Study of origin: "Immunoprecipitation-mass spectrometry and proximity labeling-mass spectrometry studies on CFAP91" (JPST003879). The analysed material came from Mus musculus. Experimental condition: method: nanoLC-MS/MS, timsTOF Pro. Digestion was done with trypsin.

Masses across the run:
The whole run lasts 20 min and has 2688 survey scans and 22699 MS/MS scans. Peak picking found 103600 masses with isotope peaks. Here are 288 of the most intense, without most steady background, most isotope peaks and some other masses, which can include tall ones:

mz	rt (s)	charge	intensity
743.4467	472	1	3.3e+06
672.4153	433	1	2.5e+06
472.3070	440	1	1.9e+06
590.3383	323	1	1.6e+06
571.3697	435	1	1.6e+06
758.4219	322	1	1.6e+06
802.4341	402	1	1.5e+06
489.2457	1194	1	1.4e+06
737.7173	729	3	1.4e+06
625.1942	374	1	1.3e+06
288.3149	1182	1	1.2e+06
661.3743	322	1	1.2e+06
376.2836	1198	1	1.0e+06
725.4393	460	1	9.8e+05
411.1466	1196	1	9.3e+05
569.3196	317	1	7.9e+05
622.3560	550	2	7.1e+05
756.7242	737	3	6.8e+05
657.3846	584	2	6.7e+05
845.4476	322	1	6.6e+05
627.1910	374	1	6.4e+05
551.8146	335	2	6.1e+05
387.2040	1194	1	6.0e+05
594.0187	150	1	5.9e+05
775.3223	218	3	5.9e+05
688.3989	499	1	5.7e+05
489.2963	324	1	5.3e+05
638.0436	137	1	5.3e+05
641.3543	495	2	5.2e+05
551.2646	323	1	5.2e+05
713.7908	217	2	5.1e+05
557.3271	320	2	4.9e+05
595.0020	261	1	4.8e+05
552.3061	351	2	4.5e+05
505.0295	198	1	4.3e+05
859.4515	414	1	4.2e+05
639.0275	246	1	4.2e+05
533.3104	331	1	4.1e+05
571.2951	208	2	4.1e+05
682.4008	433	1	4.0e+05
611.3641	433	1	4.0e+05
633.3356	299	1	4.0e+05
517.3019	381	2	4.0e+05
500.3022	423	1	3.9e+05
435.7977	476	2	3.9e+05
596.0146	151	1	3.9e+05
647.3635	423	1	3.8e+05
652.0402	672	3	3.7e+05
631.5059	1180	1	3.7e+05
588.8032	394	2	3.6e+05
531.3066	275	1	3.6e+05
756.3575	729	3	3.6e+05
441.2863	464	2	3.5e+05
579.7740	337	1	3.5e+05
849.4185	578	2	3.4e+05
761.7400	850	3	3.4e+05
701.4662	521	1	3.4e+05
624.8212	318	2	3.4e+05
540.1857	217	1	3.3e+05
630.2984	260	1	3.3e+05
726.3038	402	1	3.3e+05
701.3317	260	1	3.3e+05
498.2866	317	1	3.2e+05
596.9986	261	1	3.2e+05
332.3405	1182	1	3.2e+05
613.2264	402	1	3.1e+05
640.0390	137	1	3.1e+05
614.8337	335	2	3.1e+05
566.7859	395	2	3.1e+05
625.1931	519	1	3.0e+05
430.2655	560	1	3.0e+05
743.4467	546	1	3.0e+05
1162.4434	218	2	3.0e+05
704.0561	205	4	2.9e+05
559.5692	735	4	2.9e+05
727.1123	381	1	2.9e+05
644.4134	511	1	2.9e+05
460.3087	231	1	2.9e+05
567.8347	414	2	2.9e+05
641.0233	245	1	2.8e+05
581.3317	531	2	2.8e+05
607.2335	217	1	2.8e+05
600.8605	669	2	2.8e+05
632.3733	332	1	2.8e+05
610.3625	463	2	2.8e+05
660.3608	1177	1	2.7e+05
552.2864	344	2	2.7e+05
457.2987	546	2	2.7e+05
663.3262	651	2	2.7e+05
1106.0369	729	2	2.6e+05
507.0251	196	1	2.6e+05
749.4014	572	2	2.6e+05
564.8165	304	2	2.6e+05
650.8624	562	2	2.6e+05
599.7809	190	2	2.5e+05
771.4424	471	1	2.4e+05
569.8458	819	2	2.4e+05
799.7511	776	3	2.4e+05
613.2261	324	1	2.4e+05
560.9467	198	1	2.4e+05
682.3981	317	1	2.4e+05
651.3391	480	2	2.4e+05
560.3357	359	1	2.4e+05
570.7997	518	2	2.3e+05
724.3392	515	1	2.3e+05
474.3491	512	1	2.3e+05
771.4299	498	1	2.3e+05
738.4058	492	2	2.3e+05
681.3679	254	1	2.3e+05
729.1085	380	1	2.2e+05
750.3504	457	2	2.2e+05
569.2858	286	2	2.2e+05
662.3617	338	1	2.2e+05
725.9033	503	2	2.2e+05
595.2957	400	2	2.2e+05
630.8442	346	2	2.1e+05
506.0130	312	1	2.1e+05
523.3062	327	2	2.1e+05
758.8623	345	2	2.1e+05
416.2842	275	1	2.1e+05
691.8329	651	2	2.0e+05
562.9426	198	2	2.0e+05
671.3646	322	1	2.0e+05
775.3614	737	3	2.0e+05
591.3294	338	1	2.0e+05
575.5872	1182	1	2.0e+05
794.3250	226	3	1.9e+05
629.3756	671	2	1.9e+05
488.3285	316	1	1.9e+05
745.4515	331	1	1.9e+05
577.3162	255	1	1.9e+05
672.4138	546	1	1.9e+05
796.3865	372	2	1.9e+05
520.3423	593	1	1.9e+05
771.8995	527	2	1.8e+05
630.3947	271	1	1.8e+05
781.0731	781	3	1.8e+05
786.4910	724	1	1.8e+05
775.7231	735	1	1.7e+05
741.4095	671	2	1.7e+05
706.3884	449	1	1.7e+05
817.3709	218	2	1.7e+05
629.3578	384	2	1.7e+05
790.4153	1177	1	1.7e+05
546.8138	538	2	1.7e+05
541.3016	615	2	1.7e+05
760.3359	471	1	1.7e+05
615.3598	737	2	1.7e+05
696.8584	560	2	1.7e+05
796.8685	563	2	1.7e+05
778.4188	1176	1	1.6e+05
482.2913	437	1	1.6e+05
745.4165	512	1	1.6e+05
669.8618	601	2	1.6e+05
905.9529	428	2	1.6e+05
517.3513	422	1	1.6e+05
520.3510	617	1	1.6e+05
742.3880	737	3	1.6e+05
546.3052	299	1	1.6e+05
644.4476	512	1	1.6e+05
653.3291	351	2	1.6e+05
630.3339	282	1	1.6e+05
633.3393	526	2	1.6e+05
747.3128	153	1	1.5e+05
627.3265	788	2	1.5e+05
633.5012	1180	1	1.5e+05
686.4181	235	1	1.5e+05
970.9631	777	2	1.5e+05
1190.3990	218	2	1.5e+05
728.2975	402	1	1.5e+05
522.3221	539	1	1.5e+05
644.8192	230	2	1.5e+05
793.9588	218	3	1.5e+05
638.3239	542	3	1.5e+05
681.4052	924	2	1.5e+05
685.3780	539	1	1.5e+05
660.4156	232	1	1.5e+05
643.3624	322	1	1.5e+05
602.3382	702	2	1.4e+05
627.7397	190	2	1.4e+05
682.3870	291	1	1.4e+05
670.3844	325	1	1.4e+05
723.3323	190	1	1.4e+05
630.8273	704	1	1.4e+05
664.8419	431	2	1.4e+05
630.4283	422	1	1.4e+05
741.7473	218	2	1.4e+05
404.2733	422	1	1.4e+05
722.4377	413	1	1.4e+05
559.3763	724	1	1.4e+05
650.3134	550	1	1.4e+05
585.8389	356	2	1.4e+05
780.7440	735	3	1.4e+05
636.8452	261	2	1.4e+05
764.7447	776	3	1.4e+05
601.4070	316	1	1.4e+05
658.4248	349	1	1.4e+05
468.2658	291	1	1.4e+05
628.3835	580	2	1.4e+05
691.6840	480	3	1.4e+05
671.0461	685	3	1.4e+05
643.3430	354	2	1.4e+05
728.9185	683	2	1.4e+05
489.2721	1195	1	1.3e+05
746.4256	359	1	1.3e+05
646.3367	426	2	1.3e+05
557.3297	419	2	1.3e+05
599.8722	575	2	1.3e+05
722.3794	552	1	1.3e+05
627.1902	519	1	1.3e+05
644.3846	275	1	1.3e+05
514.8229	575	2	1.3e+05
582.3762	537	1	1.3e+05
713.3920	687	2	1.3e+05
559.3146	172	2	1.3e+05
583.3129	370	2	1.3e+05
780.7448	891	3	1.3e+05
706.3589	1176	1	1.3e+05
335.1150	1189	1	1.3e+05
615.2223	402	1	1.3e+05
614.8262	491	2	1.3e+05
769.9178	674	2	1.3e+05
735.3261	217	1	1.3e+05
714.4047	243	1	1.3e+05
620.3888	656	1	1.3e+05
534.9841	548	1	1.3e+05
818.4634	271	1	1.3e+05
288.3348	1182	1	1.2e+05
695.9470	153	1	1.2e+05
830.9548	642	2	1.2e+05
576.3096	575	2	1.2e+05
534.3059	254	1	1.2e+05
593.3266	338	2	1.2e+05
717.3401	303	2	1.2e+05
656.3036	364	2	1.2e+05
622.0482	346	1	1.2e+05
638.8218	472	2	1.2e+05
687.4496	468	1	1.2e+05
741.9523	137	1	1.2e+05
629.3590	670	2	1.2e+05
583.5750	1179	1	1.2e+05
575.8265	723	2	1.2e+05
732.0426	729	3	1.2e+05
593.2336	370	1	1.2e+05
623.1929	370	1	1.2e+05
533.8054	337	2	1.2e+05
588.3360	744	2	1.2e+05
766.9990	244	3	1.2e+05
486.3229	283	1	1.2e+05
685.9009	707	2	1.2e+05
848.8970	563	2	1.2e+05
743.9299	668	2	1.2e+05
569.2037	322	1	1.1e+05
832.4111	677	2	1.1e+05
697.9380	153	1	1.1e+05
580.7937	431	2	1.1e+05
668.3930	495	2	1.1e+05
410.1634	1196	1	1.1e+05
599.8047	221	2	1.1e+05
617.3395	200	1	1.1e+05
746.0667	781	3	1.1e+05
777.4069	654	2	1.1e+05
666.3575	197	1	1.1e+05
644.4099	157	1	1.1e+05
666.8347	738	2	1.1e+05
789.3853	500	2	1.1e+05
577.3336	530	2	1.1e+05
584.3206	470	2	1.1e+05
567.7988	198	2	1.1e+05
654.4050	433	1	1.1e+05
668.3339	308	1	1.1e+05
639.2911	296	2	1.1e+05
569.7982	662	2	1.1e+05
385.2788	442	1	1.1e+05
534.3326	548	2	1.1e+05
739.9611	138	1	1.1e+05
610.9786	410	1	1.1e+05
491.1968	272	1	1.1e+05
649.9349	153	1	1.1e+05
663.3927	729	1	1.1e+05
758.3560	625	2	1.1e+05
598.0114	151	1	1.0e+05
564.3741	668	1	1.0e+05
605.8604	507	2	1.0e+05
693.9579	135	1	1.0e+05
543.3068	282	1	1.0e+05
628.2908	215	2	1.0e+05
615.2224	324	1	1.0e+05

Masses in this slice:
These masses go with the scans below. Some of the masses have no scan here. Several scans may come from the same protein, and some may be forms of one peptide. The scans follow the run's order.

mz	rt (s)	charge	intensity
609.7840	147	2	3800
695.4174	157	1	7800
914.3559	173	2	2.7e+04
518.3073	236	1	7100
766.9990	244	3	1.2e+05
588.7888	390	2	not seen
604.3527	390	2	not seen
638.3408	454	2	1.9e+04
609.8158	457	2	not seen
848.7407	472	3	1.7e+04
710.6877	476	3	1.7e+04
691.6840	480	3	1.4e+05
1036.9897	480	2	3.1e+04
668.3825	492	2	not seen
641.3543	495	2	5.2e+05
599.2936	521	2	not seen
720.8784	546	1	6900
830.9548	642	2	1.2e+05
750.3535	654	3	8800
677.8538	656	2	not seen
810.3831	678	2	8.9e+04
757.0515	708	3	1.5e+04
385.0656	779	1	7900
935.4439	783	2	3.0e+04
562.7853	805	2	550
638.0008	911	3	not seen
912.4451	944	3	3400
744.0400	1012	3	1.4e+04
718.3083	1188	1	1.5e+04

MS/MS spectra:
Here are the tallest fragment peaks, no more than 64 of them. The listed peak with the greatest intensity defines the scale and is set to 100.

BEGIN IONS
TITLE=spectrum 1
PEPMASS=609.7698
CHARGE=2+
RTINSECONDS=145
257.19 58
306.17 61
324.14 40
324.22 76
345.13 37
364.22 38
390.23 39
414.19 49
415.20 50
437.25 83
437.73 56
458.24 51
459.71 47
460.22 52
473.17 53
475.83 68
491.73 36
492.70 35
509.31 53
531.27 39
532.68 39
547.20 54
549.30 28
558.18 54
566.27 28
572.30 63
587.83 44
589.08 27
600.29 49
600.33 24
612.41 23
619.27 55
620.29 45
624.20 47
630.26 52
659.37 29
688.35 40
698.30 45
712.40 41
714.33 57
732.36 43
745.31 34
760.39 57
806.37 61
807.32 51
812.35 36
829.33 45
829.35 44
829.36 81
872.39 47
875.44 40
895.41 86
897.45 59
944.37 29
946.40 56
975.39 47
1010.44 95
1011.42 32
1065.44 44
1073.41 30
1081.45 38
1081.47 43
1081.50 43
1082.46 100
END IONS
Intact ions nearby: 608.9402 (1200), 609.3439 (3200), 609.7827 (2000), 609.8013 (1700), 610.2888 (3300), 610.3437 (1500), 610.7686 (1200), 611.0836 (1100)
Ion assignments: y5 (619.27), y6 (732.36), y7 (895.41), y8 (1010.44), y9 (1081.47), b5 (600.29), b6 (714.33), b7 (829.35), b8 (944.37)
Top candidate: HADYLNDDQK 0.99
Protein: Unconventional myosin-Va (Myo5a, Q99104)

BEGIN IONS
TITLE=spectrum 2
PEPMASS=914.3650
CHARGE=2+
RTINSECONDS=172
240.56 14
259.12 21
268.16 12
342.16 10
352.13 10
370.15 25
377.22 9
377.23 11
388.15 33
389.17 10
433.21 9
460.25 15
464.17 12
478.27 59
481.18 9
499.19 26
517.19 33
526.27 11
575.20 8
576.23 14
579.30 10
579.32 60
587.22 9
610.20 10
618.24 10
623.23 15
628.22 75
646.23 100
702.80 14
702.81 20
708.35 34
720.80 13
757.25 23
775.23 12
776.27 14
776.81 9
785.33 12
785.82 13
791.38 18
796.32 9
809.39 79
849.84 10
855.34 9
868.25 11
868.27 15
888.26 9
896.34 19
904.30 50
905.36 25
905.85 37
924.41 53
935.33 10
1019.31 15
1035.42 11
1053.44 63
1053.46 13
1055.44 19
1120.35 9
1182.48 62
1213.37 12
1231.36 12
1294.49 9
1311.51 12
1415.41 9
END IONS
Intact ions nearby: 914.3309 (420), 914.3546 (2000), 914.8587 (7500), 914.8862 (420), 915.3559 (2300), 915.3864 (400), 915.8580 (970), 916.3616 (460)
Ion assignments: y5 (579.30), y6 (708.35), y7 (809.39), y8 (924.41), y9 (1053.46), y12²⁺ (720.80), y13²⁺ (785.33), y14²⁺ (849.84), b5 (646.23), b7 (904.30), b8 (1019.31), y4-H2O (460.25), y7-H2O (791.38), y13-NH3²⁺ (776.81), b5-H2O (628.22), b6-H2O (757.25), prec-H2O²⁺ (905.36), prec-NH3²⁺ (905.85), y13²⁺ iso1 (785.82)
Top candidate: EEEEEEEDTETTETK 0.98
Protein: Cilia- and flagella-associated protein 251 (Cfap251, E9Q743)

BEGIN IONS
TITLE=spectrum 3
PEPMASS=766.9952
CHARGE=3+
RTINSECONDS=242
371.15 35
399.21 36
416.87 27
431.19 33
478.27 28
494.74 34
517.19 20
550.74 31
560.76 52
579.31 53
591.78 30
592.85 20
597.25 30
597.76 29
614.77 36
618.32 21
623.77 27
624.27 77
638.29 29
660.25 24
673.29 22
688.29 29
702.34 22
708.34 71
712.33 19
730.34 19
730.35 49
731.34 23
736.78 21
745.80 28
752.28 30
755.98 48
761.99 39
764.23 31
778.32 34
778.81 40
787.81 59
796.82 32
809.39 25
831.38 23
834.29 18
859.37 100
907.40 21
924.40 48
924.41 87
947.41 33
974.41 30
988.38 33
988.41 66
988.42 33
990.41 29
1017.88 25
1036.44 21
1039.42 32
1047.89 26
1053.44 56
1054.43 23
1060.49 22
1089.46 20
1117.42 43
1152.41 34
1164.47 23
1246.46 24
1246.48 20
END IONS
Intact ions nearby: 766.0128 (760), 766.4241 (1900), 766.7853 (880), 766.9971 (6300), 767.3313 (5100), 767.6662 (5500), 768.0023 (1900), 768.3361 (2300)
Against scan 2, this peptide measures about 471.25 Da heavier. Shared peaks include that scan's y6, y7, y8 and y9.
Ion assignments: y6 (708.34), y7 (809.39), y8 (924.41), y9 (1053.44), b6 (730.34), b7 (859.37), b8 (988.42), b11²⁺ (688.29), b12²⁺ (745.80), y8-NH3 (907.40), y9-NH3 (1036.44), y10-H2O (1164.47), b6-H2O (712.33), b12-H2O²⁺ (736.78), b13-NH3²⁺ (787.81), b17-NH3²⁺ (1017.88), a6 (702.34), a7 (831.38)
Top candidate: SVEREEEEEEEDTETTETK 0.90
Protein: Cilia- and flagella-associated protein 251 (Cfap251, E9Q743)

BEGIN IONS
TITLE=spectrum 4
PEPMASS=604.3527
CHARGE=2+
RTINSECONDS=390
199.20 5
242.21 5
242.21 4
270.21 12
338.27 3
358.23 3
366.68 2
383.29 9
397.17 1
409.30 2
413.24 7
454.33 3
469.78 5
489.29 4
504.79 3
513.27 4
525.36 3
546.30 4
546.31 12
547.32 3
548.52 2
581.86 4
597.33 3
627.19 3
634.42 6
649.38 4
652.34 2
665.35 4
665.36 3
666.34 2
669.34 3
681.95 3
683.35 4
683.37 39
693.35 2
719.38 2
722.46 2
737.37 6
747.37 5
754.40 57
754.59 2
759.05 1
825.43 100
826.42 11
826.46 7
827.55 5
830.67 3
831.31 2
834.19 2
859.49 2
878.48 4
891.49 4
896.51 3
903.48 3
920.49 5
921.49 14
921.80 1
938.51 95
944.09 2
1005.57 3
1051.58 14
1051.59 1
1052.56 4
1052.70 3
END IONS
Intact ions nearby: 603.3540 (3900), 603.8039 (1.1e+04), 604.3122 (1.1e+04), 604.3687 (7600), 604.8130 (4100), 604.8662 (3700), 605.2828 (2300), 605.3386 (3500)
Ion assignments: y5 (597.33), y7 (825.43), y8 (938.51), y9 (1051.59), y8-H2O (920.49), y8-NH3 (921.49)
Top candidate: RILDLYSLSK 0.65 or none of these 0.35
Protein: Lysine-specific demethylase 5C (Kdm5c, P41230), if the peptide is right

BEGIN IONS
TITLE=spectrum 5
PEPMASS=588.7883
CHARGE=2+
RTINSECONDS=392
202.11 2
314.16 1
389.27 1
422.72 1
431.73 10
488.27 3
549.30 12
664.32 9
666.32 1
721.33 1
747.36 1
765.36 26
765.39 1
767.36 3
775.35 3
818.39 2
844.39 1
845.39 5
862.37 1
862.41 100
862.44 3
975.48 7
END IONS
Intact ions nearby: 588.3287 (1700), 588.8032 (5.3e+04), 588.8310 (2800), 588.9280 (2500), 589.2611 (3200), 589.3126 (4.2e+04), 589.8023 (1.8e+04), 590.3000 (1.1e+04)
Ion assignments: y5 (664.32), y6 (765.36), y7 (862.41), y8 (975.48), y6-H2O (747.36), y7-H2O (844.39), y7-NH3 (845.39)
Top candidate: SNLPTDC[+57.0215]TLR 0.90
Protein: Cilia- and flagella-associated protein 251 (Cfap251, E9Q743)

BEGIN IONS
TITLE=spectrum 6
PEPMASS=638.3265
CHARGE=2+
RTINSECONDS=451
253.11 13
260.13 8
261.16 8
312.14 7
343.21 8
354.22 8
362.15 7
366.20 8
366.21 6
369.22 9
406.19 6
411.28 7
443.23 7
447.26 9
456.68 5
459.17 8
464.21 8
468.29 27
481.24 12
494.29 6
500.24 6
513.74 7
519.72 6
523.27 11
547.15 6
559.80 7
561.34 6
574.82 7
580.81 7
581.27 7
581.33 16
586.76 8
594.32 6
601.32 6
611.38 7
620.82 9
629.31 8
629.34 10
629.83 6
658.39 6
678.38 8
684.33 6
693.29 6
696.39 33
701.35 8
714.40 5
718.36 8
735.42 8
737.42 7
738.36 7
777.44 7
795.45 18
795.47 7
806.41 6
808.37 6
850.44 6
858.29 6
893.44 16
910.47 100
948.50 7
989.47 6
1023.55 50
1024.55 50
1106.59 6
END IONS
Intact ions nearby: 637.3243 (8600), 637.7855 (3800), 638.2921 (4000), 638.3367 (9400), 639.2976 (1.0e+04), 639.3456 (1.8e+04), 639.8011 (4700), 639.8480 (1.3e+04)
Ion assignments: y5 (696.39), y6 (795.45), y7 (910.47), y8 (1023.55), y9²⁺ (580.81), b7 (808.37), y5-H2O (678.38), y6-H2O (777.44), y7-NH3 (893.44), prec-H2O²⁺ (629.31), y8 iso1 (1024.55)
Top candidate: DHLDVLDVH[+57.0215]R 0.65 or none of these 0.35
Protein: Cilia- and flagella-associated protein 251 (Cfap251, E9Q743), if the peptide is right

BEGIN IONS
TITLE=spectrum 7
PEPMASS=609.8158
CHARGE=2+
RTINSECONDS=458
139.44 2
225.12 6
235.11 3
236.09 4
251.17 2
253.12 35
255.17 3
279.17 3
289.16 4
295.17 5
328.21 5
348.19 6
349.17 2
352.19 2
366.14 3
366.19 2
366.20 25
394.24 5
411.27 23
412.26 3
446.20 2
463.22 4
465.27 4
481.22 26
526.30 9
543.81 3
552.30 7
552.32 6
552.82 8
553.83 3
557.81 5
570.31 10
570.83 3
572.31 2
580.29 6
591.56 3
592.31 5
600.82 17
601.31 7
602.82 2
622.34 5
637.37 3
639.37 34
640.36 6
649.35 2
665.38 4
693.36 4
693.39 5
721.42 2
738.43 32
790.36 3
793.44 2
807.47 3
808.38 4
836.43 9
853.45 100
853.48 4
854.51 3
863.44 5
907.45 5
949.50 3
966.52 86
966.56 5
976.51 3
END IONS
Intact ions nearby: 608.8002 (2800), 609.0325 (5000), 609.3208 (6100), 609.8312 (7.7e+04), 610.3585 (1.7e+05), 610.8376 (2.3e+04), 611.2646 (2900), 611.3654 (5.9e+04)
Ion assignments: y6 (738.43), y7 (853.45), y8 (966.52), y9²⁺ (552.30), b6 (693.36), b7 (808.38), b8 (907.45), y7-NH3 (836.43), y8-NH3 (949.50), b7-H2O (790.36)
Top candidate: DHLDVLDVHR 0.99
Protein: Cilia- and flagella-associated protein 251 (Cfap251, E9Q743)

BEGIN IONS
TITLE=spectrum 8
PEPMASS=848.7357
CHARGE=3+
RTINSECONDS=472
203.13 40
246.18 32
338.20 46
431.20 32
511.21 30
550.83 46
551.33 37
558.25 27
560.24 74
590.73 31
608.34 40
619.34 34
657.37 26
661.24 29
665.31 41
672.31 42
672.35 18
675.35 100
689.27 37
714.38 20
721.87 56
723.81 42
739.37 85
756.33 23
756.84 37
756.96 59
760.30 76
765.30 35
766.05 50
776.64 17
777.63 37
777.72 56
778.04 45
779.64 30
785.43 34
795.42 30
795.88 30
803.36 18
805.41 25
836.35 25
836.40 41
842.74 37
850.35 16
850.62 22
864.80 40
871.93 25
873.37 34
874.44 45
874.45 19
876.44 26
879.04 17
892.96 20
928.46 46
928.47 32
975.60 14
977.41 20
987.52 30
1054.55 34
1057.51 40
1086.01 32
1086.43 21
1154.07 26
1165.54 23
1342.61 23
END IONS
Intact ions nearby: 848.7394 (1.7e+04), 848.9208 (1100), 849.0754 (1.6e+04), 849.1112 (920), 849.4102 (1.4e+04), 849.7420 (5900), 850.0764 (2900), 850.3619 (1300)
Ion assignments: y6 (675.35), y8 (874.44), y9 (987.52), y14²⁺ (785.43), y16²⁺ (892.96), y17²⁺ (928.47), y19²⁺ (1057.51), y21²⁺ (1165.54), b6 (689.27), b7 (760.30), b12²⁺ (665.31), prec-H2O³⁺ (842.74)
Top candidate: VDDTEEASQKPEDILAQGKDEAR 0.90
Protein: Cilia- and flagella-associated protein 251 (Cfap251, E9Q743)

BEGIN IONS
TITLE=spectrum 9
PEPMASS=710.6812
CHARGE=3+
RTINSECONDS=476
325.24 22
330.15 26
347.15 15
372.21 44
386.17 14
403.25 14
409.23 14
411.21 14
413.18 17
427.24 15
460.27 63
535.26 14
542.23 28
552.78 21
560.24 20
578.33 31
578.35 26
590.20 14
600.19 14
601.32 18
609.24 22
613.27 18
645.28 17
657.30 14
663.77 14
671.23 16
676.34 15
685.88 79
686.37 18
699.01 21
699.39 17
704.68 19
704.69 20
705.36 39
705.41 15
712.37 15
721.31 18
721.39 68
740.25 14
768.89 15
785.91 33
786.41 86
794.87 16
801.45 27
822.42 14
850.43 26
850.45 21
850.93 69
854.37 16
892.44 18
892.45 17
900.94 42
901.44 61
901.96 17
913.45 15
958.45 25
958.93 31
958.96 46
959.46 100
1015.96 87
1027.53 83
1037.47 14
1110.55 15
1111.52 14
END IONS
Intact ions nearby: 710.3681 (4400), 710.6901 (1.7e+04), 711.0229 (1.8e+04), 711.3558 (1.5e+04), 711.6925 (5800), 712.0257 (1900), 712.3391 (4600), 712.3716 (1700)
Compared with scan 8, the neutral mass is about 414.16 Da lighter. Moved by the same mass, divided by the ion's charge: that scan's y16²⁺ to 685.88 (y12²⁺ here), y17²⁺ to 721.39 (y13²⁺ here), y19²⁺ to 850.43 (y15²⁺ here), y21²⁺ to 958.45 (y17²⁺ here).
Ion assignments: y7 (801.45), y9 (1027.53), y12²⁺ (685.88), y13²⁺ (721.39), y14²⁺ (785.91), y15²⁺ (850.43), y16²⁺ (900.94), y17²⁺ (958.45), y18²⁺ (1015.96), y8-NH3 (913.45), y13-H2O²⁺ (712.37), y16-NH3²⁺ (892.44), prec-H2O³⁺ (704.68), y16²⁺ iso1 (901.44), y17²⁺ iso1 (958.96), y17²⁺ iso2 (959.46)
Top candidate: VDDTEEASQKPED[+57.0215]ILAQGK 0.60 or VDDTEEASQKPE[+57.0215]DILAQGK 0.05 or none of these 0.35
Protein: Cilia- and flagella-associated protein 251 (Cfap251, E9Q743), if the peptide is right

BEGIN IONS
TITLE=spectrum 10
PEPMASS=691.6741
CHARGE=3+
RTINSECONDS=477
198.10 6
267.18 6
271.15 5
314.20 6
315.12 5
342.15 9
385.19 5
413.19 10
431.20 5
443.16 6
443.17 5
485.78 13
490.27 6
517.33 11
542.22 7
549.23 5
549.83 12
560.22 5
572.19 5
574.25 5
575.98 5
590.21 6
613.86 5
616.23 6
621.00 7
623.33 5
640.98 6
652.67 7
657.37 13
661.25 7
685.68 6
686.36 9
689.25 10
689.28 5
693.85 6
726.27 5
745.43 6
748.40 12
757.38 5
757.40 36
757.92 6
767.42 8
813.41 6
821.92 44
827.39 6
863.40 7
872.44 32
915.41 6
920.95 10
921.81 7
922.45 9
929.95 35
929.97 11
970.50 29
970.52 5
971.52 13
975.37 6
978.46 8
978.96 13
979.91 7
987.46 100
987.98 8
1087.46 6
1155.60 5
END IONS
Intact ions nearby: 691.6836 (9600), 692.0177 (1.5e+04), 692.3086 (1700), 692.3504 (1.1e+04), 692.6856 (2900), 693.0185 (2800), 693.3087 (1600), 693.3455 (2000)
Ion assignments: y9 (970.52), y14²⁺ (757.40), y15²⁺ (821.92), y16²⁺ (872.44), y17²⁺ (929.95), y18²⁺ (987.46), b5 (560.22), b6 (689.25), b9 (975.37), y14-H2O²⁺ (748.40), y15-NH3²⁺ (813.41), y17-H2O²⁺ (920.95), y18-H2O²⁺ (978.46), y18-NH3²⁺ (978.96), b15-NH3²⁺ (827.39), prec-H2O³⁺ (685.68)
Top candidate: VDDTEEASQKPEDILAQGK 0.90
Protein: Cilia- and flagella-associated protein 251 (Cfap251, E9Q743)

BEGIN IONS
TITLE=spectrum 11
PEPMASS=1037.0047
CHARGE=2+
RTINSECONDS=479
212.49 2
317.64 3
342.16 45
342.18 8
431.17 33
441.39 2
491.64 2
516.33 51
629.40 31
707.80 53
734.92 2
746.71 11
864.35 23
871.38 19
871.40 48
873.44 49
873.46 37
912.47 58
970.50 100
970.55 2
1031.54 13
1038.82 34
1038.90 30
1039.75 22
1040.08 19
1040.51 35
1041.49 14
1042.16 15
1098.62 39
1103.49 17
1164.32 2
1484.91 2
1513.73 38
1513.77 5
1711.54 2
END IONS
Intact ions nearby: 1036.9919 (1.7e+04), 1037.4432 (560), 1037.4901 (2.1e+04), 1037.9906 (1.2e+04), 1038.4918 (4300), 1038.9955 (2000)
Ion assignments: y6 (629.40), y8 (873.46), y9 (970.50), y10 (1098.62), y14 (1513.77), b10 (1103.49), b16²⁺ (871.40)
Top candidate: VDDTEEASQKPEDILAQGK 0.90
Protein: Cilia- and flagella-associated protein 251 (Cfap251, E9Q743)

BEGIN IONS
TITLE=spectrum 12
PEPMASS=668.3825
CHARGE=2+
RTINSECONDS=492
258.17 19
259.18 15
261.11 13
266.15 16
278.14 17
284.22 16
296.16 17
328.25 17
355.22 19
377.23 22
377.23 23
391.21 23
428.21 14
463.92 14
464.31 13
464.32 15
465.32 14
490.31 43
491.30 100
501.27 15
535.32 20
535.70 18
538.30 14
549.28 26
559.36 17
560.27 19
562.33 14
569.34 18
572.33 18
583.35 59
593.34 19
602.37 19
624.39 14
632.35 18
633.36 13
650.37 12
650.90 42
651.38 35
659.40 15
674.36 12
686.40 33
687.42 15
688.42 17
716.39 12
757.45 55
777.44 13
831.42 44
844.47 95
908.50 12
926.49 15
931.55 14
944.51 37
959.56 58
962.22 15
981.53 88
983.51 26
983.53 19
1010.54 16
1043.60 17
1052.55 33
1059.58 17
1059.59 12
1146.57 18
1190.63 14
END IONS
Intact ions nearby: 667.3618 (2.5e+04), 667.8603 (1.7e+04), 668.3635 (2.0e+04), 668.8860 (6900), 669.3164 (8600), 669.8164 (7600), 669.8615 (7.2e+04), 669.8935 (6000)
Ion assignments: y6 (686.40), y7 (757.45), y8 (844.47), y9 (981.53), b10 (959.56), y5-NH3 (572.33), b7-H2O (632.35)
Top candidate: GILAHSAPVLTEK 0.90
Protein: Cilia- and flagella-associated protein 251 (Cfap251, E9Q743)

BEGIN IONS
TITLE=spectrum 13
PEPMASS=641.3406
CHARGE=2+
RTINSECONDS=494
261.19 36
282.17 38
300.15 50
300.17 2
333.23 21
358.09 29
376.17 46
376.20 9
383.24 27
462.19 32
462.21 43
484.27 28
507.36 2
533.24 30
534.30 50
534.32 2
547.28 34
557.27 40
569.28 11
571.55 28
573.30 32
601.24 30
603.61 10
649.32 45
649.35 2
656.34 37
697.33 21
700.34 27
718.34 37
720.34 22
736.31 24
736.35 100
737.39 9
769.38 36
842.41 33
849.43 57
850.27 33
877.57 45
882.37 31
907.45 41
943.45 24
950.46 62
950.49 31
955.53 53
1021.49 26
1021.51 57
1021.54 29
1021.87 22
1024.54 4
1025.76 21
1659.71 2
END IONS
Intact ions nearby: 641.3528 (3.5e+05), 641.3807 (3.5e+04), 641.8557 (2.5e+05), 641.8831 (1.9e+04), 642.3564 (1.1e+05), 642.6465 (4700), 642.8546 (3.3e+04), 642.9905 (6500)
Ion assignments: y5 (534.30), y6 (649.32), y7 (736.35), y8 (849.43), y9 (950.49), y10 (1021.51), y7-H2O (718.34)
Top candidate: FLATISDSATQK 0.99
Protein: Cilia- and flagella-associated protein 251 (Cfap251, E9Q743)

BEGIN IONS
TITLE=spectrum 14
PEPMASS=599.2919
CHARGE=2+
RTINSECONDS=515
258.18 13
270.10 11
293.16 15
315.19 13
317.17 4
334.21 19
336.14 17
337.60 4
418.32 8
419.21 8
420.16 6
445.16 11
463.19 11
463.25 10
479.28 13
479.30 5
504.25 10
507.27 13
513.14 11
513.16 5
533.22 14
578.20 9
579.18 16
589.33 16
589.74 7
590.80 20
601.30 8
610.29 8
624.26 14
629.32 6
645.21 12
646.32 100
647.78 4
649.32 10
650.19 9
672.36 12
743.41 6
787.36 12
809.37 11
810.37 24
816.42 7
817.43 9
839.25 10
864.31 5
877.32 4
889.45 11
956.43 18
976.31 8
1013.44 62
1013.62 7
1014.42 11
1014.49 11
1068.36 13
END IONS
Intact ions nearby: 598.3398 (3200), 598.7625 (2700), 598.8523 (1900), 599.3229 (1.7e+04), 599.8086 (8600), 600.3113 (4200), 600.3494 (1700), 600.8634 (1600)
Ion assignments: y5 (646.32), y6 (809.37), y7 (956.43), y8 (1013.44), b6 (649.32)
Top candidate: AIGFYPSE[+57.0215]EK 0.35 or AIGFYPSEE[+57.0215]K 0.30 or none of these 0.35
Protein: Cilia- and flagella-associated protein 251 (Cfap251, E9Q743), if the peptide is right

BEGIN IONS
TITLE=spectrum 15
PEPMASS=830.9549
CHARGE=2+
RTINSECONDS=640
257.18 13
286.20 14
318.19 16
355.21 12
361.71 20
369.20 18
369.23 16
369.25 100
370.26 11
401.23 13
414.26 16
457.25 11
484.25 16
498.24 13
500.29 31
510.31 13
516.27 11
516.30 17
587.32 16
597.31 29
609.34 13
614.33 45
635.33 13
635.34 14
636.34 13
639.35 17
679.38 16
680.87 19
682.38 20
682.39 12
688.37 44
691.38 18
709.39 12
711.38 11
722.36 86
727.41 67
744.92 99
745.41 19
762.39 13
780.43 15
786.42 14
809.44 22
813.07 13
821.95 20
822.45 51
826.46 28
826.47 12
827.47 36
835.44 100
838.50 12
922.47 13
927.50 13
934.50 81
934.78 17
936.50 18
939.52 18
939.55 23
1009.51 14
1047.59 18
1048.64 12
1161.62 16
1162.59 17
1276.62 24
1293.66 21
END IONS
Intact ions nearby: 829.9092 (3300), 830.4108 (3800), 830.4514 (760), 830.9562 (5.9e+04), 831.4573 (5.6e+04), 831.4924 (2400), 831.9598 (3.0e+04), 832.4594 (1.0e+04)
Ion assignments: y5 (635.33), y6 (722.36), y7 (835.44), y8 (934.50), y9 (1047.59), y10 (1161.62), y12²⁺ (688.37), y13²⁺ (744.92), y14²⁺ (780.43), b7 (727.41), b8 (826.47), b9 (939.55), y12-H2O²⁺ (679.38), b7-H2O (709.39), b8-NH3 (809.44), prec-H2O²⁺ (821.95), prec-NH3²⁺ (822.45)
Top candidate: TALVDNIVISHEPPR 0.99
Protein: Cilia- and flagella-associated protein 251 (Cfap251, E9Q743)

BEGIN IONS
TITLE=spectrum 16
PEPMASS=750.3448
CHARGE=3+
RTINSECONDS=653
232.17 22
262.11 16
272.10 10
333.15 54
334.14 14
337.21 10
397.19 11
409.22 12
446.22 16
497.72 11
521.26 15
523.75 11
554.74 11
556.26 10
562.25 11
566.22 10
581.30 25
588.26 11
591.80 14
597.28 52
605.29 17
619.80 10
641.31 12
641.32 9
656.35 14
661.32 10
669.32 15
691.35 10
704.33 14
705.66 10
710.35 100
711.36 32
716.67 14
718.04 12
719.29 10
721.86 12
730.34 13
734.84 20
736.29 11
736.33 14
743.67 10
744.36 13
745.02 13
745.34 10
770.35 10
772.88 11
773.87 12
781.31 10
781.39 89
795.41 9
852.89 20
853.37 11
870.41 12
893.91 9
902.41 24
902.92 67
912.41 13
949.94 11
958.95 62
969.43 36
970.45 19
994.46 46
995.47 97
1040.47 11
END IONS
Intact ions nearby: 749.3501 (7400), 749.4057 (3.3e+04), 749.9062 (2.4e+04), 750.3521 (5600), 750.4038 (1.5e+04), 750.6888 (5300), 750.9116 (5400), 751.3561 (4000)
Ion assignments: y6 (710.35), y7 (781.39), y8 (912.41), y9 (969.43), y10 (1040.47), y14²⁺ (704.33), y15²⁺ (772.88), y16²⁺ (852.89), y17²⁺ (902.41), y18²⁺ (958.95), y19²⁺ (994.46), b14²⁺ (734.84), b15²⁺ (770.35), b17²⁺ (870.41), y17-NH3²⁺ (893.91), y18-H2O²⁺ (949.94), prec-H2O³⁺ (744.36)
Top candidate: TC[+57.0215]AIVC[+57.0215]HPNGVAGMALSYDGR 0.99
Protein: Cilia- and flagella-associated protein 251 (Cfap251, E9Q743)

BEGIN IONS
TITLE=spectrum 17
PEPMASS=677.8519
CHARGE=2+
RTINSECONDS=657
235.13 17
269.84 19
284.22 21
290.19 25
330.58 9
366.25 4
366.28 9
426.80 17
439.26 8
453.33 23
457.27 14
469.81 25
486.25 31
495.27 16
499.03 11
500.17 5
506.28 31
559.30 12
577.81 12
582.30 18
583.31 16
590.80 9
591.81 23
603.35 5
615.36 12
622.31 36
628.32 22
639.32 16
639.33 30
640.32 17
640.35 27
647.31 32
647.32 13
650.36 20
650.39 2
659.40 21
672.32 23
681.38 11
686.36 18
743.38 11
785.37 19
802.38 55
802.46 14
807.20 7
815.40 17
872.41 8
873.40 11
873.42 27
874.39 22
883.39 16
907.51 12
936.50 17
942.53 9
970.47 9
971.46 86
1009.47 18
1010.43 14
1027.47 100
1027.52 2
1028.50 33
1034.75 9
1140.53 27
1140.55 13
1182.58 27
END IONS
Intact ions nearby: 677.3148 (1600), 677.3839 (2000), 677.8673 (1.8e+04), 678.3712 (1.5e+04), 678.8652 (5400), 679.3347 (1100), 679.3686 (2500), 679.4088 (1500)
Ion assignments: y5 (582.30), y6 (639.32), y7 (802.38), y8 (873.42), y9 (970.47), y10 (1027.47), y11 (1140.55), y10-H2O (1009.47)
Top candidate: TLLGPAYGSPIEH 0.99
Protein: Cilia- and flagella-associated protein 251 (Cfap251, E9Q743)

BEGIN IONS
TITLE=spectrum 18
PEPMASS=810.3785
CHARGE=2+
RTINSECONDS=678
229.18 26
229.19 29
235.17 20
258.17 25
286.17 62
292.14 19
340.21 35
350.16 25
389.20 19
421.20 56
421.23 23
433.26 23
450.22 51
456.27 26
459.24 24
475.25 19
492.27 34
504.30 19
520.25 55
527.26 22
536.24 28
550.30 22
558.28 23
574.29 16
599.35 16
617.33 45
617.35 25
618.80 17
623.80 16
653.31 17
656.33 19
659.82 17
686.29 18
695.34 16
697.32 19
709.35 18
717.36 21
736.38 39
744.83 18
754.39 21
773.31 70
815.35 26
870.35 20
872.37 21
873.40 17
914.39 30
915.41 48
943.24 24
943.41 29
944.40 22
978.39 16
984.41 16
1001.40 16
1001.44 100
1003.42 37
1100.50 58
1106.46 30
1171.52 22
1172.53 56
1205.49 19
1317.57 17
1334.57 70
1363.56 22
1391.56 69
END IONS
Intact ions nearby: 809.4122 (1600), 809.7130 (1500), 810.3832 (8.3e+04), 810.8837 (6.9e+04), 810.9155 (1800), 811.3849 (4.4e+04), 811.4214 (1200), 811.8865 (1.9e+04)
Ion assignments: y5 (617.33), y6 (754.39), y8 (1001.44), y12²⁺ (717.36), b5 (520.25), b9 (1003.42), b10 (1100.50), b13²⁺ (744.83), y8-NH3 (984.41)
Top candidate: DAVYAVSC[+57.0215]HPYQPL 0.40 or none of these 0.60
Protein: Cilia- and flagella-associated protein 251 (Cfap251, E9Q743), if the peptide is right

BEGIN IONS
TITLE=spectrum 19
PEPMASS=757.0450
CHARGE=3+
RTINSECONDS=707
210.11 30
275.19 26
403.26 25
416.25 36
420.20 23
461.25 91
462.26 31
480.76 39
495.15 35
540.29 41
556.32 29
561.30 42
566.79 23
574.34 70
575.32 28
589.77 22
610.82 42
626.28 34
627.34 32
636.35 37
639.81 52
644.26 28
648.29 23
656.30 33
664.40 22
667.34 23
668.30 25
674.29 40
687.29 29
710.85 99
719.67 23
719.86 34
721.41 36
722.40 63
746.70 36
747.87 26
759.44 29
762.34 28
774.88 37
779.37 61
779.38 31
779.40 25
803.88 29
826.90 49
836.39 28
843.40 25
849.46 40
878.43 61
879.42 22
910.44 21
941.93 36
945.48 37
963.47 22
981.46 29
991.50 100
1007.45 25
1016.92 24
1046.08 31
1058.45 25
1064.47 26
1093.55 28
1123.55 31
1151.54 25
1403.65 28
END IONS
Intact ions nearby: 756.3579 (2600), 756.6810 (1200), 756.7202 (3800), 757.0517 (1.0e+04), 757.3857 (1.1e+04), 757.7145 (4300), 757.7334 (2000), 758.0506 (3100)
Ion assignments: no ion series assigned
Top candidate: no reliable match

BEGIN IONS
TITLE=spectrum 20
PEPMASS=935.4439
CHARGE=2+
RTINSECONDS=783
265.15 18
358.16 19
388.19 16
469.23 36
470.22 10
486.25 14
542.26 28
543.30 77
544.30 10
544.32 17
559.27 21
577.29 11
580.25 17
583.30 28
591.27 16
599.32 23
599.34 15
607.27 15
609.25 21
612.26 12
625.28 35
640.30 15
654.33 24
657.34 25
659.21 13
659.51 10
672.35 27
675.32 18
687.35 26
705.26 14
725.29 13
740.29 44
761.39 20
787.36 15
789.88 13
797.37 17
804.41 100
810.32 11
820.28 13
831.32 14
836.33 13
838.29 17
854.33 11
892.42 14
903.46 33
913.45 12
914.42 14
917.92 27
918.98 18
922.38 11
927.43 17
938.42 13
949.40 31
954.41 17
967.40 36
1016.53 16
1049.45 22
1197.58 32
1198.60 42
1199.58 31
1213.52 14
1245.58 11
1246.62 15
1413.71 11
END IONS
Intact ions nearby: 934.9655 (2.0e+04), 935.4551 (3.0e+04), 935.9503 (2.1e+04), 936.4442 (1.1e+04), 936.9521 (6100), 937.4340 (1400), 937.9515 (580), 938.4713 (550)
Ion assignments: y6 (657.34), y7 (804.41), y8 (903.46), y9 (1016.53), y12²⁺ (687.35), b6 (740.29), b7 (854.33), b8 (967.40), y6-NH3 (640.30), y7-NH3 (787.36), b7-H2O (836.33), b8-H2O (949.40), b9-NH3 (1049.45)
Top candidate: EYGFQDNLVFNPANNK 0.90
Protein: Cilia- and flagella-associated protein 251 (Cfap251, E9Q743)

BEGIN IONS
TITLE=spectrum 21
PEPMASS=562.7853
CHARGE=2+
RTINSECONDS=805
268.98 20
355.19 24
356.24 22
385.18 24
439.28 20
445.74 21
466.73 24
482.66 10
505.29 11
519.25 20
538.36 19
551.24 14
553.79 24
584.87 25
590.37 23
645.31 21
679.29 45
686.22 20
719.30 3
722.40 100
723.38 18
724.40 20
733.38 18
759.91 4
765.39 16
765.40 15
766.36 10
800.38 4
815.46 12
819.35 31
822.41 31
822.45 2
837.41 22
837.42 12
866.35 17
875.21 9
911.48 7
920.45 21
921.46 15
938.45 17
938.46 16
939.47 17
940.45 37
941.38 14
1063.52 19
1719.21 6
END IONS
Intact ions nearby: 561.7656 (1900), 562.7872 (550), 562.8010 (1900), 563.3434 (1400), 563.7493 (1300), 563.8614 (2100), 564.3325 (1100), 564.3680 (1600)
Ion assignments: y5 (722.40), y6 (837.42), y7 (938.46), b6 (679.29), y7-H2O (920.45), b4-H2O (385.18), y7 iso1 (939.47)
Top candidate: SVTDFEWLK 0.98
Protein: Dynein axonemal heavy chain 8 (Dnah8, Q91XQ0)

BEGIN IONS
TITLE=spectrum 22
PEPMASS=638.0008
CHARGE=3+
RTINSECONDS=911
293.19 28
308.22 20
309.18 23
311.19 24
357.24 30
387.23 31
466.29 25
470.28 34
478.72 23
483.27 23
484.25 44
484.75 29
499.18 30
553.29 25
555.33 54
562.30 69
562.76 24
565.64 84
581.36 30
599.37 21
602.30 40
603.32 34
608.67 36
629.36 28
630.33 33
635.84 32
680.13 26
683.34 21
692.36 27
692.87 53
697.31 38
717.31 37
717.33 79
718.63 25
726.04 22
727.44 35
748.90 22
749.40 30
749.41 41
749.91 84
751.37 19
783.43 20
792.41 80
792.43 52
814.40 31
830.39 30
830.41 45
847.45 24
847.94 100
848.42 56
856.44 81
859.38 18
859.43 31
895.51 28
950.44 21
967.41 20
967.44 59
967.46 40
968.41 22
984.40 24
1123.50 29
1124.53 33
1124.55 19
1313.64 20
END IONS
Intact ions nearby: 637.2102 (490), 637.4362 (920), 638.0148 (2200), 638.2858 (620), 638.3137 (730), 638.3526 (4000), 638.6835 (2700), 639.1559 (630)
Ion assignments: y5 (602.30), y6 (717.31), y7 (830.39), y8 (967.46), y12²⁺ (692.36), y13²⁺ (748.90), y14²⁺ (792.41), y15²⁺ (856.44), y8-NH3 (950.44), y12-H2O²⁺ (683.34), y15-H2O²⁺ (847.45), y15-NH3²⁺ (847.94), y13²⁺ iso1 (749.40)
Top candidate: SIQSLLFGVHLDSNEPR 0.99
Protein: Cilia- and flagella-associated protein 251 (Cfap251, E9Q743)

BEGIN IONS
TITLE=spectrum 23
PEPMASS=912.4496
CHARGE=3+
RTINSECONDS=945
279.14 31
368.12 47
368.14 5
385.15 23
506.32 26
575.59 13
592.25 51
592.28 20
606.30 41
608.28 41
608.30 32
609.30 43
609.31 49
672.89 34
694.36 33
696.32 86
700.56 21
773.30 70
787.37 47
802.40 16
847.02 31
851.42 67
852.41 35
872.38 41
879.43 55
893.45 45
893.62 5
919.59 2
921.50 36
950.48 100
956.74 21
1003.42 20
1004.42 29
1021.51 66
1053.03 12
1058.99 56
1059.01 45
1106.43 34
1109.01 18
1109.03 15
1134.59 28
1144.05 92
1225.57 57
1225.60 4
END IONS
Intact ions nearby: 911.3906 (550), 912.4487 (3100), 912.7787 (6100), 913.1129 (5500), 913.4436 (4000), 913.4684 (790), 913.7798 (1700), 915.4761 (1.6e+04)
Ion assignments: y5 (608.28), y8 (851.42), y9 (950.48), y10 (1021.51), y11 (1134.59), y19²⁺ (1059.01), y21²⁺ (1144.05), y22²⁺ (1225.60), b9 (1003.42), b12²⁺ (696.32), b16²⁺ (893.45)
Top candidate: DAVYAVSC[+57.0215]HPYQPLIAVGSVC[+57.0215]GMIK 0.90
Protein: Cilia- and flagella-associated protein 251 (Cfap251, E9Q743)

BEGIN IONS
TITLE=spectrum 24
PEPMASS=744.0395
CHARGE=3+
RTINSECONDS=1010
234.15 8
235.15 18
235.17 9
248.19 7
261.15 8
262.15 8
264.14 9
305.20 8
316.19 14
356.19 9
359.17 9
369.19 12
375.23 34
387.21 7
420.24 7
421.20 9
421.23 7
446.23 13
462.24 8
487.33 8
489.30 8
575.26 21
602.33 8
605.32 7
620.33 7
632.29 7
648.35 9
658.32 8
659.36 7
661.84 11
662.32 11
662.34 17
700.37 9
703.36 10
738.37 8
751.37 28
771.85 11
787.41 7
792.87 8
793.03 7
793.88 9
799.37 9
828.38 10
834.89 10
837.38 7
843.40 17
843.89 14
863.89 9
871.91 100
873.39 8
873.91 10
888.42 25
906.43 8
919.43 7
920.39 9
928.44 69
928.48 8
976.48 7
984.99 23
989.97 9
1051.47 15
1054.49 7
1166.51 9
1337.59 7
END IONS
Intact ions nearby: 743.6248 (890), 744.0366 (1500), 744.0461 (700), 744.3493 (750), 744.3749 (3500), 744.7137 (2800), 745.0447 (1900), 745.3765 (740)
Ion assignments: y6 (620.33), y7 (751.37), y8 (888.42), y9 (1051.47), y12²⁺ (661.84), y14²⁺ (792.87), y15²⁺ (843.40), y16²⁺ (871.91), y17²⁺ (928.44), y18²⁺ (984.99), y15-NH3²⁺ (834.89), y17-H2O²⁺ (919.43), y18-NH3²⁺ (976.48), prec-NH3³⁺ (738.37)
Top candidate: NFIIGTFDATVYHMTVDGTK 0.99
Protein: Cilia- and flagella-associated protein 251 (Cfap251, E9Q743)

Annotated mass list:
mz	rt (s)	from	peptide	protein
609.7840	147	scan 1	HADYLNDDQK	Myo5a
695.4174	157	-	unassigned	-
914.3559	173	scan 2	EEEEEEEDTETTETK	Cfap251
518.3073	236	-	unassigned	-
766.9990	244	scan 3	SVEREEEEEEEDTETTETK	Cfap251
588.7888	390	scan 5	SNLPTDC[+57.0215]TLR	Cfap251
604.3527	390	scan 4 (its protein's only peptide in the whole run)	RILDLYSLSK (uncertain)	Kdm5c, if the peptide is right (rests on one peptide)
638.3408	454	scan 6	DHLDVLDVH[+57.0215]R (uncertain)	Cfap251, if the peptide is right
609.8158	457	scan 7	DHLDVLDVHR	Cfap251
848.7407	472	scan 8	VDDTEEASQKPEDILAQGKDEAR	Cfap251
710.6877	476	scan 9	VDDTEEASQKPED[+57.0215]ILAQGK (uncertain)	Cfap251, if the peptide is right
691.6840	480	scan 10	VDDTEEASQKPEDILAQGK	Cfap251
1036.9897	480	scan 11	VDDTEEASQKPEDILAQGK	Cfap251
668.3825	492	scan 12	GILAHSAPVLTEK	Cfap251
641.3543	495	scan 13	FLATISDSATQK	Cfap251
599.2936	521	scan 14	AIGFYPSE[+57.0215]EK (only a guess)	Cfap251, if the peptide is right
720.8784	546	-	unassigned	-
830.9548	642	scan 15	TALVDNIVISHEPPR	Cfap251
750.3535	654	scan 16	TC[+57.0215]AIVC[+57.0215]HPNGVAGMALSYDGR	Cfap251
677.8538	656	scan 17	TLLGPAYGSPIEH	Cfap251
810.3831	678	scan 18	DAVYAVSC[+57.0215]HPYQPL (only a guess)	Cfap251, if the peptide is right
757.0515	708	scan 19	unassigned	-
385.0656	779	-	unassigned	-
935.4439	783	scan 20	EYGFQDNLVFNPANNK	Cfap251
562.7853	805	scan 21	SVTDFEWLK	Dnah8
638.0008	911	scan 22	SIQSLLFGVHLDSNEPR	Cfap251
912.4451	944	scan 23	DAVYAVSC[+57.0215]HPYQPLIAVGSVC[+57.0215]GMIK	Cfap251
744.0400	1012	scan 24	NFIIGTFDATVYHMTVDGTK	Cfap251
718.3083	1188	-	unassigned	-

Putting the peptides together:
- Scans 2, 3, 5, 7, 8, 10, 11, 12, 13, 15, 16, 17, 20, 22, 23 and 24: 15 peptides of Cilia- and flagella-associated protein 251 (Cfap251, E9Q743). These scans cover residues 266-284, 299-313, 335-357, 509-520, 542-557, 577-589, 711-720, 728-747, 757-781, 893-909, 930-939, 983-995 and 1034-1054 of its 1299 residues. Scans 6, 9, 14 and 18 may belong here too.